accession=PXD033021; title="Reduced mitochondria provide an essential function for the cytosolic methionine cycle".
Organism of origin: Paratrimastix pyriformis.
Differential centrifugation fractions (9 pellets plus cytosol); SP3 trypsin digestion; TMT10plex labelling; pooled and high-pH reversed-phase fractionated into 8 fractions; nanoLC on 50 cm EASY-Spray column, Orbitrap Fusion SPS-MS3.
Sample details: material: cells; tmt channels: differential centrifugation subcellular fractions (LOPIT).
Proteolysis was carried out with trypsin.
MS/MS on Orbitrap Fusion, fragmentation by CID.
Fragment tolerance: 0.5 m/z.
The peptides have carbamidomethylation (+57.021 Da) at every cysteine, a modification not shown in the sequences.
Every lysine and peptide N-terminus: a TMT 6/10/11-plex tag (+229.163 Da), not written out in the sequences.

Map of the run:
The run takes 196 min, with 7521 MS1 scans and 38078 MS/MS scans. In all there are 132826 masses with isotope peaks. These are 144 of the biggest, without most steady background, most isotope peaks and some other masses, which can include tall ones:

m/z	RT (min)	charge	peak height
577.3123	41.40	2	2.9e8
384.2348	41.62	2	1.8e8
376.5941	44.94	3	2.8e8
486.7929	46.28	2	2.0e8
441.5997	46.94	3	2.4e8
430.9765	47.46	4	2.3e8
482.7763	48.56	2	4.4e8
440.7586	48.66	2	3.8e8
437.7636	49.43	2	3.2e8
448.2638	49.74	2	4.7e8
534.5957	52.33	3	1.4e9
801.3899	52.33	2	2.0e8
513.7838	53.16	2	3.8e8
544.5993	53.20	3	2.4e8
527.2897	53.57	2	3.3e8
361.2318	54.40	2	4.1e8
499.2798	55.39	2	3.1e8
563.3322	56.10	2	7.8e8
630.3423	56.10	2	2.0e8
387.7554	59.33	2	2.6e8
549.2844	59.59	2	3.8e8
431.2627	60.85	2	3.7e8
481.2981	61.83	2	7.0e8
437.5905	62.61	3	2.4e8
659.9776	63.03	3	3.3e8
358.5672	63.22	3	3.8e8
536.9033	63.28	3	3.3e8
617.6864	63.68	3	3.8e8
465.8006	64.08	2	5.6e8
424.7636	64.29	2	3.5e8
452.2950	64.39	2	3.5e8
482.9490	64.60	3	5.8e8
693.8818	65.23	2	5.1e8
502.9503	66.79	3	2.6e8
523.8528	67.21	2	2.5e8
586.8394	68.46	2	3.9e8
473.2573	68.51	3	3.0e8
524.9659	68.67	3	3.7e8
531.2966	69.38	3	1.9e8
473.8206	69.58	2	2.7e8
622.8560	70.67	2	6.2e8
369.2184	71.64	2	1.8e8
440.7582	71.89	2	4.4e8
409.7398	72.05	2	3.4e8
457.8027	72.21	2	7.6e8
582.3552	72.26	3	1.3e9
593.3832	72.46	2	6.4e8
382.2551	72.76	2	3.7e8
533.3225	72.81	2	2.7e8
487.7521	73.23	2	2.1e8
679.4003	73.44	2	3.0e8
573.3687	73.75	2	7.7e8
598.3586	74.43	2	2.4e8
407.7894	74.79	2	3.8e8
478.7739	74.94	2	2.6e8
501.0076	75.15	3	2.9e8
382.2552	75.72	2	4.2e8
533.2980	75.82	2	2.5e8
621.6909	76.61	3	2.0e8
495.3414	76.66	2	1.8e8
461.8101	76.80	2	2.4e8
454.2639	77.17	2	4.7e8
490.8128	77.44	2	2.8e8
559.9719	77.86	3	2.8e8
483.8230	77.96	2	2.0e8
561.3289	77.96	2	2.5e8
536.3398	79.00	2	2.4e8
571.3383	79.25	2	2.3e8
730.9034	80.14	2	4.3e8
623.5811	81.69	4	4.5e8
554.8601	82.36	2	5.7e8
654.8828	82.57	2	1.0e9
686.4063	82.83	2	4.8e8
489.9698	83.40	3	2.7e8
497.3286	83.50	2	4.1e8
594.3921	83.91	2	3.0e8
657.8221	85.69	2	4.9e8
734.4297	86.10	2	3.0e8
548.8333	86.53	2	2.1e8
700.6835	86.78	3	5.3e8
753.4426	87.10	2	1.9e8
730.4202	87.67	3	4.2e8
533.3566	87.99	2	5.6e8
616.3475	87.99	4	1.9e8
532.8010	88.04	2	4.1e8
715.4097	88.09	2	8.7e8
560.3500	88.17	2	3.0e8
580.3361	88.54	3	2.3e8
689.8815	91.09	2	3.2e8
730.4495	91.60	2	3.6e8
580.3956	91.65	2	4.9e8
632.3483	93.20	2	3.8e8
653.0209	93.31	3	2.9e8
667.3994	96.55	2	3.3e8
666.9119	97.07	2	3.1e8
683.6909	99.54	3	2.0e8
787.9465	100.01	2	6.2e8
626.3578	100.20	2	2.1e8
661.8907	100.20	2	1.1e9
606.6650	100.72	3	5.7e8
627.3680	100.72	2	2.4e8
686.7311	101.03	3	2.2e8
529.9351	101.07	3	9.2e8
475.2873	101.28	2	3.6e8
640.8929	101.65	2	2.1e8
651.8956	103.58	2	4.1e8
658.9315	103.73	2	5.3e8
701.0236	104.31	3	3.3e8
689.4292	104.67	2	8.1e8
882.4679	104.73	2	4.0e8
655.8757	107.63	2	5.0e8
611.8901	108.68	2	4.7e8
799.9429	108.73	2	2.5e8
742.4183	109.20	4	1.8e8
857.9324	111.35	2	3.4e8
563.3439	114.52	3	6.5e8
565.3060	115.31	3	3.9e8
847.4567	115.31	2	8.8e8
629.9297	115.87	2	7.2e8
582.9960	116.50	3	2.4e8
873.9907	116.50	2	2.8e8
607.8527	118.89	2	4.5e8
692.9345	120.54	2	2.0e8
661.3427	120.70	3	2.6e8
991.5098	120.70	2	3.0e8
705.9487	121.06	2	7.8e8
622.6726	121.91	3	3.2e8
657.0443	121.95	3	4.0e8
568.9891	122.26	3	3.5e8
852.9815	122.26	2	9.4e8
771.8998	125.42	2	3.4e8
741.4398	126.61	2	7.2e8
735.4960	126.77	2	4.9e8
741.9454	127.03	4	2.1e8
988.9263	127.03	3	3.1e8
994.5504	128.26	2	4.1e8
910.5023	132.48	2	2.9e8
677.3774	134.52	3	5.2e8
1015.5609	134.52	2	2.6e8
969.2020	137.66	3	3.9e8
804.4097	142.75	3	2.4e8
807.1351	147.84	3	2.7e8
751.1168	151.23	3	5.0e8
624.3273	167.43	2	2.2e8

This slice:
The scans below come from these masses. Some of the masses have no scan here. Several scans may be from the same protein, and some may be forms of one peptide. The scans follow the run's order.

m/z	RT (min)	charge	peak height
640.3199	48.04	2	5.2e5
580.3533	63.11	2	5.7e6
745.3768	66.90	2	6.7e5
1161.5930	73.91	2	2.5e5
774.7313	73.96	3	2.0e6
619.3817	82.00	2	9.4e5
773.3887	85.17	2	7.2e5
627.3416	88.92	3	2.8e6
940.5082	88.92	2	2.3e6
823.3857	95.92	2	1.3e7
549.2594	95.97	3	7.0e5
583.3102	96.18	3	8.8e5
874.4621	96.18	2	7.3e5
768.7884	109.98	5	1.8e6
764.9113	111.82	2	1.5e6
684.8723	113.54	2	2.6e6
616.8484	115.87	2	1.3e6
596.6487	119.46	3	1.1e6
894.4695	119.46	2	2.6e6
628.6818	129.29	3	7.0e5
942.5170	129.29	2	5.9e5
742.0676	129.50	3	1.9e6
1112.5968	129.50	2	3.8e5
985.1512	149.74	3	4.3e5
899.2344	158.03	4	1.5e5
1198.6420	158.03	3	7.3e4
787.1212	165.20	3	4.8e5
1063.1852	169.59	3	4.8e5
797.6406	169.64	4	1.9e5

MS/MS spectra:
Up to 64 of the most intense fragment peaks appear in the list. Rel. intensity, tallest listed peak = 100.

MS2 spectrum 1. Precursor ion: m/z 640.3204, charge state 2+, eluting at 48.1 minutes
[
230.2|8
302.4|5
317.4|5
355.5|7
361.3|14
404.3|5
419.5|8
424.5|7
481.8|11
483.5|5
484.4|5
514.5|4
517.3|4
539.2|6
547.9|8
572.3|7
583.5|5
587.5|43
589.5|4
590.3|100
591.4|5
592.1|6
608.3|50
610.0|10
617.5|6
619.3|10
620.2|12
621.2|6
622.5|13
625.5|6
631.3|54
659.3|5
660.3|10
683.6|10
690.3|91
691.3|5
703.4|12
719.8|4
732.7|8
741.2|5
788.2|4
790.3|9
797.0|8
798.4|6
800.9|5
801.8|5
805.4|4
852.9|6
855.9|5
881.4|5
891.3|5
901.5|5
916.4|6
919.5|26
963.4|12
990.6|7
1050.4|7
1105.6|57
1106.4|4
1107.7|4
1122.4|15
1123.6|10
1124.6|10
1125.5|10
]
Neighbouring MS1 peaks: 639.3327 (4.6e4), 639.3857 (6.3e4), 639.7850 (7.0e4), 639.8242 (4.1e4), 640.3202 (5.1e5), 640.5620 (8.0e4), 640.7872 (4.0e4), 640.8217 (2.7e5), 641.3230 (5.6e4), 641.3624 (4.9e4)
Ions assigned:
* 361.3 = y3
* 404.3 = b2
* 572.3 = b4-18
* 590.3 = b4
* 591.4 = b4 M+1
* 631.3 = p-18^2
* 690.3 = y6
* 691.3 = y6 M+1
* 703.4 = b5
* 790.3 = b6
* 805.4 = y7
* 901.5 = b7-18
* 919.5 = b7
* 963.4 = y9
* 990.6 = b8
* 1105.6 = b9
* 1106.4 = b9 M+1
Possible sequences:
1. SSADLSEADR: confident, 99%

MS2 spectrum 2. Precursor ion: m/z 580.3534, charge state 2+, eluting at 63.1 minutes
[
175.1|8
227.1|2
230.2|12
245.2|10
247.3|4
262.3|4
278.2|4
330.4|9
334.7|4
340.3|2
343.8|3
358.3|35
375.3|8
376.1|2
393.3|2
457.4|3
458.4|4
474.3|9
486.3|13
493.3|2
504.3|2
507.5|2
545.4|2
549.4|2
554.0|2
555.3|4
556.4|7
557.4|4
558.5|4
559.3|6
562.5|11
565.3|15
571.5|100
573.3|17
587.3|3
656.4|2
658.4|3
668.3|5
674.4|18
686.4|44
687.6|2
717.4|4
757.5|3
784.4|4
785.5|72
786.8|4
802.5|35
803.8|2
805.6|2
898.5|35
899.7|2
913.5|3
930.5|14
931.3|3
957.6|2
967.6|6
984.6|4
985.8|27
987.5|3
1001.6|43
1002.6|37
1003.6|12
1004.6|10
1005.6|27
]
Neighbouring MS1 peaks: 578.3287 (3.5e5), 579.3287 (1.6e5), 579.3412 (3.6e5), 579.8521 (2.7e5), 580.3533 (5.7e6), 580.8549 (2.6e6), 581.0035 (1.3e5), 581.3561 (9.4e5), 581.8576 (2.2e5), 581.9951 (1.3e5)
Ions assigned:
* 175.1 = y1
* 245.2 = y2-17
* 262.3 = y2
* 330.4 = a1
* 358.3 = b1
* 375.3 = y3
* 376.1 = y3 M+1
* 457.4 = y4-17
* 458.4 = a2
* 474.3 = y4
* 486.3 = b2
* 545.4 = a3
* 555.3 = b3-18
* 556.4 = b3-17
* 571.5 = p-18^2
* 573.3 = b3
* 587.3 = y5
* 656.4 = y6-18
* 658.4 = a4
* 674.4 = y6
* 686.4 = b4
* 687.6 = b4 M+1
* 757.5 = a5
* 784.4 = y7-18
* 785.5 = b5
* 802.5 = y7
* 898.5 = b6
* 899.7 = b6 M+1
* 957.6 = a7
* 967.6 = b7-18
* 985.8 = b7
Possible sequences:
1. QQSLVLSR: confident, 99%

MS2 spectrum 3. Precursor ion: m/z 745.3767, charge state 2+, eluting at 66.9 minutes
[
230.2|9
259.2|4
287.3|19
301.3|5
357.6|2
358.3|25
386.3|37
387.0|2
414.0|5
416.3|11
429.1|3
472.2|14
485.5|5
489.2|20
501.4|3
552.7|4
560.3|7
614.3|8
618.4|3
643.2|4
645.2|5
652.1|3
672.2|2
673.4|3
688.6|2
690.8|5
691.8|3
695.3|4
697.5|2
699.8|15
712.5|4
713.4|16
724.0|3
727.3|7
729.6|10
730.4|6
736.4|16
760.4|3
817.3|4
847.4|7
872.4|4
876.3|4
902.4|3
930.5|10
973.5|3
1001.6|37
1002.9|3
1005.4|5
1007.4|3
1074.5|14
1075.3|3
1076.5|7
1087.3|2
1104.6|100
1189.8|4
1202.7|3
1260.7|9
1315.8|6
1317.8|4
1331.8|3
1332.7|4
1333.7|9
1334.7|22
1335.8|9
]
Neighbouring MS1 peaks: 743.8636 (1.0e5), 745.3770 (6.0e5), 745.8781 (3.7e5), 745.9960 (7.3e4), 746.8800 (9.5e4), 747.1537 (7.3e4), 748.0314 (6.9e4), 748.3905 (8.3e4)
Ions assigned:
* 259.2 = a1
* 287.3 = b1
* 358.3 = a2
* 386.3 = b2
* 472.2 = y4-17
* 489.2 = y4
* 560.3 = y5
* 673.4 = y6
* 712.5 = b5-18
* 713.4 = b5-17
* 730.4 = b5
* 736.4 = p-18^2
* 760.4 = y7
* 817.3 = b6
* 847.4 = y8
* 930.5 = b7
* 973.5 = a8
* 1001.6 = b8
* 1007.4 = y9
* 1104.6 = y10
* 1315.8 = b11
Possible sequences:
1. GVPCSSLAPGCR: confident, 99%

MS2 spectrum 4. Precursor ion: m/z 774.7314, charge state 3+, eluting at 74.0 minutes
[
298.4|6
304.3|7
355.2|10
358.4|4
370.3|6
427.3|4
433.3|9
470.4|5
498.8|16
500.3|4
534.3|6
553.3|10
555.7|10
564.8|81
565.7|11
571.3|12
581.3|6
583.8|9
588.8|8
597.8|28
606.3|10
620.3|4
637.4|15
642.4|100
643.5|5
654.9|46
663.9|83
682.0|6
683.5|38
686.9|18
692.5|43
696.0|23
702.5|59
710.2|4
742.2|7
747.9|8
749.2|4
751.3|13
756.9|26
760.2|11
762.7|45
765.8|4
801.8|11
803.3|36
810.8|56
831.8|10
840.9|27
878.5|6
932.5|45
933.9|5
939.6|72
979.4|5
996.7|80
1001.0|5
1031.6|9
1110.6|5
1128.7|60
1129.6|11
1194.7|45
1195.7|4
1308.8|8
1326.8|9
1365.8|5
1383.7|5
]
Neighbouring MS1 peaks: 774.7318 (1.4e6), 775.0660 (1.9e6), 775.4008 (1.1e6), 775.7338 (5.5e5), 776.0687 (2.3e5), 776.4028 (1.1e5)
Ions assigned:
* 304.3 = y2
* 358.4 = b1
* 433.3 = y3
* 500.3 = b3
* 534.3 = y4
* 553.3 = b4-18
* 564.8 = y10^2
* 571.3 = b4
* 597.8 = b11^2
* 637.4 = b12-18^2
* 642.4 = b5
* 643.5 = b5 M+1
* 663.9 = y12^2
* 686.9 = b13-18^2
* 692.5 = y13^2
* 696.0 = b13^2
* 702.5 = y6
* 756.9 = y14^2
* 803.3 = y7
* 840.9 = y16^2
* 932.5 = y8
* 939.6 = b8
* 996.7 = b9
* 1001.0 = b19-18^2
* 1031.6 = y9
* 1110.6 = y10-18
* 1128.7 = y10
* 1129.6 = y10 M+1
* 1194.7 = b11
* 1195.7 = b11 M+1
* 1308.8 = y12-18
* 1326.8 = y12
* 1365.8 = y13-18
* 1383.7 = y13
Possible sequences:
1. QAAAAPAEGPTPVETPATEER: confident, 99%

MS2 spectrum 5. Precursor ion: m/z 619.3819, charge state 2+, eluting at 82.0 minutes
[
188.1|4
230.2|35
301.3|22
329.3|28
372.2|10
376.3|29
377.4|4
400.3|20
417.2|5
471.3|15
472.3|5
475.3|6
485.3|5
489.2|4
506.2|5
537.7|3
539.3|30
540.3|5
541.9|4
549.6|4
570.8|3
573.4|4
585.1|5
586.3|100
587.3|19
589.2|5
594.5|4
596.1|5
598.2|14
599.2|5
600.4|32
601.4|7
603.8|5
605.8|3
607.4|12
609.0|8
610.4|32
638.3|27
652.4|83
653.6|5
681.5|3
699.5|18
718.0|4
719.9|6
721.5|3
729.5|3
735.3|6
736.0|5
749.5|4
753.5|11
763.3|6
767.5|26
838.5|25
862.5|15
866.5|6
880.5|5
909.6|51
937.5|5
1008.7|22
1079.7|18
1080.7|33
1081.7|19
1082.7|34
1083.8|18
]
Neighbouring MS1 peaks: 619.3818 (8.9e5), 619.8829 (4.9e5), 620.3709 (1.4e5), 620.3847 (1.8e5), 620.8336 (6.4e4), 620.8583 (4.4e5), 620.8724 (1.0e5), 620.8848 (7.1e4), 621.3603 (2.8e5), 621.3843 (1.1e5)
Ions assigned:
* 301.3 = a1
* 329.3 = b1
* 372.2 = a2
* 376.3 = y1
* 377.4 = y1 M+1
* 400.3 = b2
* 471.3 = b3
* 472.3 = b3 M+1
* 539.3 = y2
* 540.3 = y2 M+1
* 586.3 = b4
* 587.3 = b4 M+1
* 610.4 = p-18^2
* 652.4 = y3
* 681.5 = b5-18
* 699.5 = b5
* 749.5 = y4-18
* 767.5 = y4
* 838.5 = y5
* 862.5 = b6
* 909.6 = y6
Possible sequences:
1. VAADIYK: confident, 99%

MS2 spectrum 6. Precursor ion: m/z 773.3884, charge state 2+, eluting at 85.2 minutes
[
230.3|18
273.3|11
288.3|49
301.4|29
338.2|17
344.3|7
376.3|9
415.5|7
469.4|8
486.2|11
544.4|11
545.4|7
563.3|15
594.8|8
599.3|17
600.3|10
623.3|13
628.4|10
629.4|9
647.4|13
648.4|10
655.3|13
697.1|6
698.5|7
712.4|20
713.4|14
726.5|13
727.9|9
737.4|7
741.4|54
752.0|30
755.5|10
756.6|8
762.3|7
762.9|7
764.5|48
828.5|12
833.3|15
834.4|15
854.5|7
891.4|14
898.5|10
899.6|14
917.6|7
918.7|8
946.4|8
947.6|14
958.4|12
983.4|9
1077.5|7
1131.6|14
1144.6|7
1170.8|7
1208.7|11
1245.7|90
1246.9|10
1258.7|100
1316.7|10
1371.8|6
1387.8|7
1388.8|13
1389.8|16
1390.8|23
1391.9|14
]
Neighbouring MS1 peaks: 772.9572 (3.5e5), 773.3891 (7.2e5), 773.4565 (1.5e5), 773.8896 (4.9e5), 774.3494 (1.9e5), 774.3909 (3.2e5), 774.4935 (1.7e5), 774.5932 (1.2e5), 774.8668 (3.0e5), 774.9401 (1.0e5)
Ions assigned:
* 273.3 = a1
* 288.3 = y2
* 301.4 = b1
* 469.4 = b3
* 563.3 = y4
* 623.3 = y10^2
* 655.3 = b4
* 698.5 = a5
* 726.5 = b5
* 764.5 = p-18^2
* 854.5 = b6
* 891.4 = y7
* 983.4 = b7
* 1077.5 = y8
* 1131.6 = y9-17
* 1245.7 = y10
* 1258.7 = b9
* 1371.8 = b10
Possible sequences:
1. APAWAQECDLR: confident, 99%

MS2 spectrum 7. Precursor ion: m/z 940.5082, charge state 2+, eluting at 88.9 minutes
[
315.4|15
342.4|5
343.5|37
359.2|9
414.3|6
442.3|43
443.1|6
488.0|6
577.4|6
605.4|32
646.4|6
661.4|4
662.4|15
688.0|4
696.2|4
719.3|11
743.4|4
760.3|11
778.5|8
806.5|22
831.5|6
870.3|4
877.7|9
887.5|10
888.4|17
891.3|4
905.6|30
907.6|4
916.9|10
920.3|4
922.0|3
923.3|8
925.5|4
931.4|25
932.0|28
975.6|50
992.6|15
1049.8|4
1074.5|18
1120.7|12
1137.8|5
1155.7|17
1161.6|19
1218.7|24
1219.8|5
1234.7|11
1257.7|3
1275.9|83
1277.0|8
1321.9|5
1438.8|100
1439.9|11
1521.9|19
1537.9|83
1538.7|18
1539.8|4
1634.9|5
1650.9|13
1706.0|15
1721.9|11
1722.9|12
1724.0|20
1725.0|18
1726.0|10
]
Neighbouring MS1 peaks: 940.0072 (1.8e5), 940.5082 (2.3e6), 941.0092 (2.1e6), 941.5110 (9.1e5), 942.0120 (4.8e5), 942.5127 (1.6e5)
Ions assigned:
* 315.4 = a1
* 342.4 = y3-17
* 343.5 = b1
* 359.2 = y3
* 414.3 = a2
* 442.3 = b2
* 577.4 = a3
* 605.4 = b3
* 646.4 = y6
* 662.4 = b4
* 719.3 = b5
* 743.4 = y7-17
* 760.3 = y7
* 778.5 = a6
* 806.5 = b6
* 831.5 = y8
* 870.3 = y9-18
* 877.7 = a7
* 887.5 = b7-18
* 888.4 = y9
* 905.6 = b7
* 931.4 = p-18^2
* 975.6 = y10
* 992.6 = b8
* 1049.8 = b9
* 1074.5 = y11
* 1120.7 = b10
* 1161.6 = y12
* 1218.7 = y13
* 1219.8 = y13 M+1
* 1234.7 = b11
* 1257.7 = y14-18
* 1275.9 = y14
* 1277.0 = y14 M+1
* 1321.9 = b12
* 1438.8 = y15
* 1439.9 = y15 M+1
* 1521.9 = b14
* 1537.9 = y16
* 1538.7 = y16 M+1
* 1634.9 = b15
* 1706.0 = b16
Possible sequences:
1. IVYGGSVSGANSAELAR: confident, 99%

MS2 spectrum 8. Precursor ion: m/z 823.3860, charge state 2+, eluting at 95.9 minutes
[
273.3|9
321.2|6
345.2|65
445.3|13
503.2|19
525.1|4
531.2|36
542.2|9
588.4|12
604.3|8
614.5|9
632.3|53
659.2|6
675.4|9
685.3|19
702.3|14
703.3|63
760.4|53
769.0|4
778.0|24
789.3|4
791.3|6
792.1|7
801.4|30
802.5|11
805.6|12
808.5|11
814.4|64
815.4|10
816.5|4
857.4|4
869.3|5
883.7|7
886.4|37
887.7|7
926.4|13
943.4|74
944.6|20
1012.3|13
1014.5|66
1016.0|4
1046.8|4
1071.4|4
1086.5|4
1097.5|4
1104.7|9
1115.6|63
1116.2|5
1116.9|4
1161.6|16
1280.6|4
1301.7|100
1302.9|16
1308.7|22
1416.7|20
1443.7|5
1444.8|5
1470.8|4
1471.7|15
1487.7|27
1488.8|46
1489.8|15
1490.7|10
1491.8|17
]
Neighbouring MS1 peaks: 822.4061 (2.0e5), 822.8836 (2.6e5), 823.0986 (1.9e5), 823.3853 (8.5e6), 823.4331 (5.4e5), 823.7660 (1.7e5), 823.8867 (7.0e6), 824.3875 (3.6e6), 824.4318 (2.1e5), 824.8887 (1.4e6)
Ions assigned:
* 321.2 = y2-17
* 345.2 = b1
* 503.2 = a2
* 525.1 = y4-17
* 531.2 = b2
* 542.2 = y4
* 604.3 = a3
* 614.5 = b3-18
* 632.3 = b3
* 675.4 = a4
* 685.3 = b4-18 or y5-17
* 702.3 = y5
* 703.3 = b4
* 760.4 = b5
* 789.3 = y6
* 814.4 = p-18^2
* 857.4 = b6
* 869.3 = y7-17
* 886.4 = y7
* 926.4 = b7-18 or y8-17
* 943.4 = y8
* 1014.5 = y9
* 1086.5 = b8-18
* 1097.5 = y10-18
* 1104.7 = b8
* 1115.6 = y10
* 1161.6 = b9
* 1280.6 = a10
* 1301.7 = y11
* 1308.7 = b10
* 1443.7 = a11
* 1471.7 = b11
Possible sequences:
1. DWTAGPSCGFYR: confident, 99%

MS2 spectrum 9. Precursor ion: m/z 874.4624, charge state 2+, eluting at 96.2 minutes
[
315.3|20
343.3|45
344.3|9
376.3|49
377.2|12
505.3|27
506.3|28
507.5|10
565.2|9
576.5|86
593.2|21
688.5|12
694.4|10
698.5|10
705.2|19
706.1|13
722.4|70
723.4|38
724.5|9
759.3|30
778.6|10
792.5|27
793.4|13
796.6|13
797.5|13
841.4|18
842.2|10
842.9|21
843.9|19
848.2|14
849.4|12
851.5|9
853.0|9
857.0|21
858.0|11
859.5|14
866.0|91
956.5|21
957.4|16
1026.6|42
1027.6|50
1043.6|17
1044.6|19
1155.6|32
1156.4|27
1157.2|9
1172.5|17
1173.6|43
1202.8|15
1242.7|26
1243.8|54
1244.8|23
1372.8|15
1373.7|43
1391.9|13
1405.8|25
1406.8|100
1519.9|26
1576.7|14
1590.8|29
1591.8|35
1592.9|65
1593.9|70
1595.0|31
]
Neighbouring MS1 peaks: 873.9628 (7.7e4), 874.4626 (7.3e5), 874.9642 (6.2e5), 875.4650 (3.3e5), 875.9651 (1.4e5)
Ions assigned:
* 315.3 = a1
* 343.3 = b1
* 376.3 = y1
* 377.2 = y1 M+1
* 505.3 = y2
* 506.3 = b2
* 507.5 = b2 M+1
* 565.2 = a3
* 576.5 = y3
* 593.2 = b3
* 688.5 = y4-17
* 694.4 = a4 or y10-18^2
* 722.4 = b4
* 723.4 = b4 M+1
* 792.5 = y5
* 793.4 = y5 M+1
* 851.5 = b5-18
* 956.5 = b6
* 957.4 = b6 M+1
* 1026.6 = y7
* 1043.6 = b7
* 1155.6 = y8
* 1156.4 = y8 M+1
* 1172.5 = b8
* 1242.7 = y9
* 1243.8 = b9
* 1244.8 = b9 M+1
* 1372.8 = b10
* 1405.8 = y10
Possible sequences:
1. IYSEFSSEAEK: confident, 99%

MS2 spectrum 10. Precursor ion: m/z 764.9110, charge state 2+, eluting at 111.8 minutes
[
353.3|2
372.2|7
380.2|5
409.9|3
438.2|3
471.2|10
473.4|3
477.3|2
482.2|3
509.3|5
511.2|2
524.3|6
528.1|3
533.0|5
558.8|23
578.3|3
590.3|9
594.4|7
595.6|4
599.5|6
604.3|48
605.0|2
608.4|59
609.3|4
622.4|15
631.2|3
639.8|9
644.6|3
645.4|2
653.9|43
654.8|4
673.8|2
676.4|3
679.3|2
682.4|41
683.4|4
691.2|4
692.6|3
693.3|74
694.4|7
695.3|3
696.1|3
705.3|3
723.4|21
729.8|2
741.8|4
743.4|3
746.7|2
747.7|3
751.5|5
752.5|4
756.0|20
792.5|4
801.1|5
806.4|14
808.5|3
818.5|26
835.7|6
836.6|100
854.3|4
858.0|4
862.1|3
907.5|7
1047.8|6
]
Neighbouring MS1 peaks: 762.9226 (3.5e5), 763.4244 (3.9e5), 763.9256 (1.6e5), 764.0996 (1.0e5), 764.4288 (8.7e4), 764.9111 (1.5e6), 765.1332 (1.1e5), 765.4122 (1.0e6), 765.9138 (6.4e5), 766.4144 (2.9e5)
Ions assigned:
* 438.2 = b2
* 482.2 = y4
* 509.3 = b3
* 578.3 = y5-18
* 594.4 = a4
* 604.3 = b9^2 or b4-18
* 622.4 = b4
* 653.9 = b10^2
* 682.4 = b11^2
* 693.3 = y6
* 694.4 = y6 M+1
* 723.4 = b5
* 756.0 = p-18^2
* 806.4 = y7
* 808.5 = a6
* 818.5 = b6-18
* 836.6 = b6
* 907.5 = y8
Possible sequences:
1. AHALTLPNCVGF: confident, 99%

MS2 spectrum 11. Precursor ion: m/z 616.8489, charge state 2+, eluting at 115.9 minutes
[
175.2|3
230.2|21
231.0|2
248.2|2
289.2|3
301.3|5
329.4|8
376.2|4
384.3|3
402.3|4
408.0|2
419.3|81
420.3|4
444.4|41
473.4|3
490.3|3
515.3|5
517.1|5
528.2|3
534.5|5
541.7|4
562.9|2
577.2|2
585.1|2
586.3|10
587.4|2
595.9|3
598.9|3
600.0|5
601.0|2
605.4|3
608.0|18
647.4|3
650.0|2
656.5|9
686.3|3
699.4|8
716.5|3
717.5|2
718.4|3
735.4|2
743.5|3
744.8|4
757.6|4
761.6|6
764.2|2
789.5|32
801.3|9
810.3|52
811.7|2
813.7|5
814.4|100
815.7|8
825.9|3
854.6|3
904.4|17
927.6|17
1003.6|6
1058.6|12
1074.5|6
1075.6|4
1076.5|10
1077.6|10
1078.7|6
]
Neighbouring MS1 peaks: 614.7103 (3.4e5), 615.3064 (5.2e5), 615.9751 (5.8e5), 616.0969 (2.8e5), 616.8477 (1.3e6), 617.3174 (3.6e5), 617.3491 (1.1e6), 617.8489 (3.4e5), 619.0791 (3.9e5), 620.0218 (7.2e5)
Ions assigned:
* 175.2 = y1
* 289.2 = y2-17
* 301.3 = a1
* 329.4 = b1
* 402.3 = y3-17
* 419.3 = y3
* 420.3 = y3 M+1
* 444.4 = b2
* 515.3 = b3
* 586.3 = b4
* 587.4 = b4 M+1
* 608.0 = p-18^2
* 647.4 = y5
* 699.4 = b5
* 718.4 = y6
* 789.5 = y7
* 814.4 = b6
* 904.4 = y8
* 927.6 = b7
* 1058.6 = b8
Possible sequences:
1. VDAALDLMR: confident, 99%

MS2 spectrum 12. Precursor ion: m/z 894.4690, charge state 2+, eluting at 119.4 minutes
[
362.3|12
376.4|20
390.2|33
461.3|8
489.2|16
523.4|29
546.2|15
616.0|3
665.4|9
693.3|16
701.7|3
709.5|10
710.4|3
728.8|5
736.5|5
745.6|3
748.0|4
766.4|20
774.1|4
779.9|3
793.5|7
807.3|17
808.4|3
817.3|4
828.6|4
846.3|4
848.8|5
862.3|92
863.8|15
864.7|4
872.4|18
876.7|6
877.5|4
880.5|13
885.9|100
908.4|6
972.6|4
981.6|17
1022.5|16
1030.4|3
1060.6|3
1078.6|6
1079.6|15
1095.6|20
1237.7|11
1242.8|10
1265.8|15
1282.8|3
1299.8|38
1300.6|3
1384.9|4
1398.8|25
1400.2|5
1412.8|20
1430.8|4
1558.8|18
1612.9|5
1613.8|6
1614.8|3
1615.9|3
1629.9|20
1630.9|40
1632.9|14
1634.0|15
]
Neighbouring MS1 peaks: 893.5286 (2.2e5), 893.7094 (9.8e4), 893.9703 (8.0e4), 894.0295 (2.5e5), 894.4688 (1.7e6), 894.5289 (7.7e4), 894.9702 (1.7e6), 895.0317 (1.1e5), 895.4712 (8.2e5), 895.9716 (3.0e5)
Ions assigned:
* 362.3 = a1
* 376.4 = y1
* 390.2 = b1
* 461.3 = a2
* 489.2 = b2
* 523.4 = y2
* 546.2 = b3
* 665.4 = a4
* 693.3 = b4
* 709.5 = y3
* 710.4 = y3 M+1
* 766.4 = y4
* 807.3 = b5
* 808.4 = b5 M+1
* 880.5 = y5
* 885.9 = p-18^2
* 908.4 = b6
* 981.6 = y6
* 1022.5 = b7
* 1078.6 = y7-17
* 1079.6 = b8
* 1095.6 = y7
* 1237.7 = a9
* 1242.8 = y8
* 1265.8 = b9
* 1282.8 = y9-17
* 1299.8 = y9
* 1398.8 = y10
* 1412.8 = b10
Possible sequences:
1. CVGFNTNGWFK: confident, 99%

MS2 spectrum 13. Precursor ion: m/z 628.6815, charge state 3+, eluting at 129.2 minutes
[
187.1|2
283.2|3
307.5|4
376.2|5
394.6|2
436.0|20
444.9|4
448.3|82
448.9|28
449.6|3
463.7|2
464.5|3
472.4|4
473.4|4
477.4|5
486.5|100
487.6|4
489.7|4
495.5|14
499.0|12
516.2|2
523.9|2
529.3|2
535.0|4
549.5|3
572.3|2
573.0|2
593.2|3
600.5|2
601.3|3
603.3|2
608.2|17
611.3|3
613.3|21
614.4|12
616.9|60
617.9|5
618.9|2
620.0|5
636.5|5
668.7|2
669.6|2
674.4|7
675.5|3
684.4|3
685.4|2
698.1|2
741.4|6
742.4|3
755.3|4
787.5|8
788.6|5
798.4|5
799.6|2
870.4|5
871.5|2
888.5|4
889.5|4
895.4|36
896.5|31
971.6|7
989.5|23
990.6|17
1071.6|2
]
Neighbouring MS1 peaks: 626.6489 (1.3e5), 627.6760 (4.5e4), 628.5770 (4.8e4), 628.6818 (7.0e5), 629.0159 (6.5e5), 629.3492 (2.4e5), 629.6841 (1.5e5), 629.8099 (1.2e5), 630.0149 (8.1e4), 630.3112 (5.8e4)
Ions assigned:
* 448.3 = y9^2
* 495.5 = b7^2
* 499.0 = y10^2
* 549.5 = y11^2
* 572.3 = b9^2
* 603.3 = b3
* 613.3 = y5
* 636.5 = b11^2
* 674.4 = b4
* 675.5 = b4 M+1
* 684.4 = y6
* 698.1 = y14^2
* 741.4 = y7
* 742.4 = y7 M+1
* 787.5 = b5
* 788.6 = b5 M+1
* 798.4 = y8
* 799.6 = y8 M+1
* 870.4 = b6-18
* 871.5 = b6-18 M+1
* 888.5 = b6
* 895.4 = y9
* 989.5 = b7
* 990.6 = b7 M+1
Possible sequences:
1. MELALTTPGGAPPMLR: confident, 99%

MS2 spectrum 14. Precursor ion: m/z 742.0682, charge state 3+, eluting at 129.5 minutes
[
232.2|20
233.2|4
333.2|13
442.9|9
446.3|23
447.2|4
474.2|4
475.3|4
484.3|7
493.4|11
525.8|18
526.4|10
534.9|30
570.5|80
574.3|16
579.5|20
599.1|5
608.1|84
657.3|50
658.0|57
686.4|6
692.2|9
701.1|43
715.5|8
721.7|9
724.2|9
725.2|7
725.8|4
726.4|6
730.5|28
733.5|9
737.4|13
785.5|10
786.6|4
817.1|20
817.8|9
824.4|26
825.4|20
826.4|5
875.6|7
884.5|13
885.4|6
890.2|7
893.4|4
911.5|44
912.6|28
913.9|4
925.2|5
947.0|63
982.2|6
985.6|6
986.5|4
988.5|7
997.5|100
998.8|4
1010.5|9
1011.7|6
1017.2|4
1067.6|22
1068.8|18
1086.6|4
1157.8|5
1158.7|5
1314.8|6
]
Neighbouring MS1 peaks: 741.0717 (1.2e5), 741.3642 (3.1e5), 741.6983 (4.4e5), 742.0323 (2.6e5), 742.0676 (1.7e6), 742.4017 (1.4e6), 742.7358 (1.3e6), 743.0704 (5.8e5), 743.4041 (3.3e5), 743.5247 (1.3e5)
Ions assigned:
* 232.2 = y2
* 333.2 = y3
* 442.9 = b6^2
* 446.3 = y4
* 447.2 = y4 M+1
* 474.2 = b2
* 493.4 = b7^2
* 574.3 = y5
* 579.5 = b9^2
* 608.1 = b10^2
* 657.3 = b11^2
* 686.4 = b4
* 692.2 = b12-18^2
* 701.1 = b12^2
* 737.4 = y6
* 785.5 = b5
* 786.6 = b5 M+1
* 817.1 = b14-18^2
* 824.4 = y7
* 884.5 = b6
* 885.4 = b6 M+1
* 890.2 = b15^2
* 893.4 = y8-18
* 911.5 = y8
* 912.6 = y8 M+1
* 985.6 = b7
* 986.5 = b7 M+1
* 997.5 = b17^2
* 1010.5 = y9
* 1011.7 = y9 M+1
* 1067.6 = y10
* 1068.8 = y10 M+1
* 1086.6 = b8
Possible sequences:
1. LMPDVVTTAGVSSYQLTGR: confident, 99%

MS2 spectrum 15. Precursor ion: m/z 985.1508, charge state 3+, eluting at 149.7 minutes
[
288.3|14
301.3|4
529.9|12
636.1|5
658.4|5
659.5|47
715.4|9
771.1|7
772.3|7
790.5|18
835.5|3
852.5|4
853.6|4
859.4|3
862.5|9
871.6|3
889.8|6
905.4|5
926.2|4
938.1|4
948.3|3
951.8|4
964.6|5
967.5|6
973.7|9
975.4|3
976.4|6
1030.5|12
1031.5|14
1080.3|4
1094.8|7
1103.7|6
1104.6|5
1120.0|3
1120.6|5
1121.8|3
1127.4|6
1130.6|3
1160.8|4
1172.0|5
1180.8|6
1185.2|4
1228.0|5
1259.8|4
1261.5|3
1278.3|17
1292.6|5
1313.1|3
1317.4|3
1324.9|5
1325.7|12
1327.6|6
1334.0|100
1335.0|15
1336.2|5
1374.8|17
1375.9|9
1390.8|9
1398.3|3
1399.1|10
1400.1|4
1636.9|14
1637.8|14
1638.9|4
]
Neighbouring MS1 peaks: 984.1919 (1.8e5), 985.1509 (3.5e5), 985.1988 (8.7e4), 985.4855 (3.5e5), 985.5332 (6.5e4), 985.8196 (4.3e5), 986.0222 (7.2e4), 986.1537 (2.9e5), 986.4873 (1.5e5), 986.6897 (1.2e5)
Ions assigned:
* 288.3 = y2
* 301.3 = b1
* 529.9 = y8^2
* 659.5 = y11^2
* 715.4 = b4
* 790.5 = y13^2
* 862.5 = b5
* 926.2 = y16^2
* 1103.7 = b7
* 1104.6 = b7 M+1
* 1120.0 = y19^2
* 1160.8 = b8
* 1259.8 = b9
* 1334.0 = b21^2
* 1374.8 = b10
* 1375.9 = b10 M+1
* 1636.9 = b12
* 1637.8 = b12 M+1
Possible sequences:
1. AVWEFIQGVDFDGSDICERPDLR: confident, 99%

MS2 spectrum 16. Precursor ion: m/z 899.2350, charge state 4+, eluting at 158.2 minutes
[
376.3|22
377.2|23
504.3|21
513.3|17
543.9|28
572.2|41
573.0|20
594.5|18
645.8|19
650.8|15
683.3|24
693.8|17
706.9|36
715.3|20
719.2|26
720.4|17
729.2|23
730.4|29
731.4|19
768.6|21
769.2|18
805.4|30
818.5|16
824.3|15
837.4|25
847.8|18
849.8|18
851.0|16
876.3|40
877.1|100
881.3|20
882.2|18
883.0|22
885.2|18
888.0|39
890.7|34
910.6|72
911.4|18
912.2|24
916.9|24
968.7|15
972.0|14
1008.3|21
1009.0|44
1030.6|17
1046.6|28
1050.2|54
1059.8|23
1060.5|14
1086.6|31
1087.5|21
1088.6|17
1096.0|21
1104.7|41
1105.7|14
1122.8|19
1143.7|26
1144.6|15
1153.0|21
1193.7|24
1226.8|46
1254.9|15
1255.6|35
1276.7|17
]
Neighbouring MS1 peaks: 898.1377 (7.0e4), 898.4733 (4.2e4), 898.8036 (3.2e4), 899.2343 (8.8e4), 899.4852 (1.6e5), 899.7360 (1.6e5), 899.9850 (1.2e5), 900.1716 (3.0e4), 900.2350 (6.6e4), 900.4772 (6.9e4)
Ions assigned:
* 543.9 = y11^2
* 572.2 = y6
* 573.0 = y6 M+1
* 719.2 = y7
* 730.4 = b5
* 1059.8 = b18^2
* 1086.6 = y11
* 1087.5 = y11 M+1
* 1143.7 = y12 or b20-18^2
* 1153.0 = b20^2
* 1254.9 = b22^2
Possible sequences:
1. NTLTALCLPSRPPLGLLAADFGPAAQFGGPEGR: fairly confident, 85%

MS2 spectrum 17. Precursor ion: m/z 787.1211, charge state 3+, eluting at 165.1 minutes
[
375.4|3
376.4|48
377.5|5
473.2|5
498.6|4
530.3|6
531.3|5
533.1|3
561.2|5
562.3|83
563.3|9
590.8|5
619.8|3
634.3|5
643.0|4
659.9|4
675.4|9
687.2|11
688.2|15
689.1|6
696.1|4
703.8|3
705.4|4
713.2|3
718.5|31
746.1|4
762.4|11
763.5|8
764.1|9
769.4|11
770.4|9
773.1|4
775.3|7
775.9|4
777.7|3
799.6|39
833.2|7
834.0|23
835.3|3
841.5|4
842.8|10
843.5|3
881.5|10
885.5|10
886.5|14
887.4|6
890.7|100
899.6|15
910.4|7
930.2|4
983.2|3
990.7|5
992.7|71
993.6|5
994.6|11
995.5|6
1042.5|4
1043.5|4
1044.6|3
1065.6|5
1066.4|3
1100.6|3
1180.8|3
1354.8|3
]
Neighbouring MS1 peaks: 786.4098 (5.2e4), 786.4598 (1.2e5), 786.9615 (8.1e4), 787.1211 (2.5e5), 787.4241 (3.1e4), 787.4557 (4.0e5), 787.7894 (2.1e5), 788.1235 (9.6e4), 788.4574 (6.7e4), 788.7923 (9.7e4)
Ions assigned: no ion series assigned
Possible sequences: none found

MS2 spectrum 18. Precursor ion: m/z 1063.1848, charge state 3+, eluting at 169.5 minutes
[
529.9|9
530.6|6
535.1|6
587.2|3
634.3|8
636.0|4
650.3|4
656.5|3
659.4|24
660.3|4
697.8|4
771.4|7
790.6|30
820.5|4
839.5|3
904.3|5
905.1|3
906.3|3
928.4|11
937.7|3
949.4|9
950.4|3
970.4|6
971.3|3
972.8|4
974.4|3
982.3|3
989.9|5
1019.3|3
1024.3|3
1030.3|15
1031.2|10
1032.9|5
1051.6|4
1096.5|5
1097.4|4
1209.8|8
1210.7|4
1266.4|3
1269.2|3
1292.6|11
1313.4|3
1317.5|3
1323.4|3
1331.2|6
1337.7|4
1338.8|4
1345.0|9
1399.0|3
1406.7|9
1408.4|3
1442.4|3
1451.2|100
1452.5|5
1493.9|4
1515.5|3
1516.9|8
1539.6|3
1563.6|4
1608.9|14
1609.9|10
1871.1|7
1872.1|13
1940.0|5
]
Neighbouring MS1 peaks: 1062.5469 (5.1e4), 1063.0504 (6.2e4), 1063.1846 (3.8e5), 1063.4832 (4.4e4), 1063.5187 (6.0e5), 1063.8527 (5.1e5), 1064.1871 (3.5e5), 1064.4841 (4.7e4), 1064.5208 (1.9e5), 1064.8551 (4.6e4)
Compared with scan 15, the neutral mass is about 234.10 Da heavier. The peaks in common include scan 15's y8^2, y11^2 and y13^2. Shifted by that mass: that scan's b1 to 535.1 (b3 here), b4 to 949.4 (b6 here), b5 to 1096.5 (b7 here), b7 to 1337.7 (b9 here), b9 to 1493.9 (b11 here).
Ions assigned:
* 529.9 = y8^2
* 535.1 = b3
* 634.3 = b4
* 656.5 = y5
* 659.4 = y11^2
* 790.6 = y13^2
* 820.5 = b5
* 928.4 = y7-17
* 949.4 = b6
* 950.4 = b6 M+1
* 989.9 = y17^2
* 1096.5 = b7
* 1097.4 = b7 M+1
* 1209.8 = b8
* 1210.7 = b8 M+1
* 1317.5 = y11
* 1337.7 = b9
* 1345.0 = b21^2
* 1493.9 = b11
* 1608.9 = b12
* 1609.9 = b12 M+1
* 1871.1 = b14
Possible sequences:
1. FSAVWEFIQGVDFDGSDICERPDLR: confident, 99%

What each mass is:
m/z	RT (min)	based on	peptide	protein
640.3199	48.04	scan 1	SSADLSEADR	F-actin-capping protein subunit beta (A0ABQ8UK54)
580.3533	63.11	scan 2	QQSLVLSR	Yeast cell wall synthesis Kre9/Knh1-like N-terminal domain-containing protein (A0ABQ8UV76)
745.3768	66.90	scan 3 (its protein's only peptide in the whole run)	GVPCSSLAPGCR	Elongator complex protein 1 (A0ABQ8UKK3) (rests on one peptide)
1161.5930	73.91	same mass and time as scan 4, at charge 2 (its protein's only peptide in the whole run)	QAAAAPAEGPTPVETPATEER	Uncharacterized protein (A0ABQ8UX13) (rests on one peptide)
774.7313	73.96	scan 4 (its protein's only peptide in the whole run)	QAAAAPAEGPTPVETPATEER	Uncharacterized protein (A0ABQ8UX13) (rests on one peptide)
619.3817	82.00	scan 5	VAADIYK	Uncharacterized protein (A0ABQ8UER5)
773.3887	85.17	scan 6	APAWAQECDLR	Uncharacterized protein (A0ABQ8UER5)
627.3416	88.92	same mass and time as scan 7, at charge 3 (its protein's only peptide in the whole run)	IVYGGSVSGANSAELAR	TPI (rests on one peptide)
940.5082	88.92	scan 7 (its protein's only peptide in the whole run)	IVYGGSVSGANSAELAR	TPI (rests on one peptide)
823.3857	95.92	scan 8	DWTAGPSCGFYR	Alpha-galactosidase (A0ABQ8V192)
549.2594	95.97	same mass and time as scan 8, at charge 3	DWTAGPSCGFYR	Alpha-galactosidase (A0ABQ8V192)
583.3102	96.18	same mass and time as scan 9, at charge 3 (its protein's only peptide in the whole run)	IYSEFSSEAEK	Adhesive plaque matrix protein (A0ABQ8ULY4) (rests on one peptide)
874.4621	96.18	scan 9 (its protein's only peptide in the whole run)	IYSEFSSEAEK	Adhesive plaque matrix protein (A0ABQ8ULY4) (rests on one peptide)
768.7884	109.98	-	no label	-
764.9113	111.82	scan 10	AHALTLPNCVGF	Alpha-galactosidase (A0ABQ8V192)
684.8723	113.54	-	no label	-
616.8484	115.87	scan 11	VDAALDLMR	F-actin-capping protein subunit beta (A0ABQ8UK54)
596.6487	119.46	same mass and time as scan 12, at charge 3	CVGFNTNGWFK	Alpha-galactosidase (A0ABQ8V192)
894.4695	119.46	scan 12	CVGFNTNGWFK	Alpha-galactosidase (A0ABQ8V192)
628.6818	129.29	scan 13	MELALTTPGGAPPMLR	Anaphase-promoting complex subunit 1 (A0ABQ8UK94)
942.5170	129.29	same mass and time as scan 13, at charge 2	MELALTTPGGAPPMLR	Anaphase-promoting complex subunit 1 (A0ABQ8UK94)
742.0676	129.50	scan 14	LMPDVVTTAGVSSYQLTGR	Yeast cell wall synthesis Kre9/Knh1-like N-terminal domain-containing protein (A0ABQ8UV76)
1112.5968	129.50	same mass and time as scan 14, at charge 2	LMPDVVTTAGVSSYQLTGR	Yeast cell wall synthesis Kre9/Knh1-like N-terminal domain-containing protein (A0ABQ8UV76)
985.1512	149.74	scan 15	AVWEFIQGVDFDGSDICERPDLR	Alpha-galactosidase (A0ABQ8V192)
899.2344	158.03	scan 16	NTLTALCLPSRPPLGLLAADFGPAAQFGGPEGR	Anaphase-promoting complex subunit 1 (A0ABQ8UK94)
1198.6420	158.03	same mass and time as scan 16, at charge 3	NTLTALCLPSRPPLGLLAADFGPAAQFGGPEGR	Anaphase-promoting complex subunit 1 (A0ABQ8UK94)
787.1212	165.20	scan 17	no label	-
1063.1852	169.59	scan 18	FSAVWEFIQGVDFDGSDICERPDLR	Alpha-galactosidase (A0ABQ8V192)
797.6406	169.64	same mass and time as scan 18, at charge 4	FSAVWEFIQGVDFDGSDICERPDLR	Alpha-galactosidase (A0ABQ8V192)

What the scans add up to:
- Scans 1 and 11: 2 peptides of F-actin-capping protein subunit beta (PAPYR_4330, A0ABQ8UK54). These scans cover residues 5-13 and 259-268 of its 298 residues.
- Scans 2 and 14: 2 peptides of Yeast cell wall synthesis Kre9/Knh1-like N-terminal domain-containing protein (PAPYR_240, A0ABQ8UV76). These scans cover residues 65-72 and 242-260 of its 383 residues.
- Scans 5 and 6: 2 peptides of Uncharacterized protein (PAPYR_6587, A0ABQ8UER5). These scans cover residues 302-308 and 341-351 of its 835 residues.
- Scans 8, 10, 12, 15 and 18: 5 peptides of Alpha-galactosidase (PAPYR_53, A0ABQ8V192). These scans cover residues 6-30, 38-56 and 210-221 of its 223 residues.
- Scans 13 and 16: 2 peptides of Anaphase-promoting complex subunit 1 (PAPYR_4389, A0ABQ8UK94). These scans cover residues 404-436 and 1592-1607 of its 1837 residues.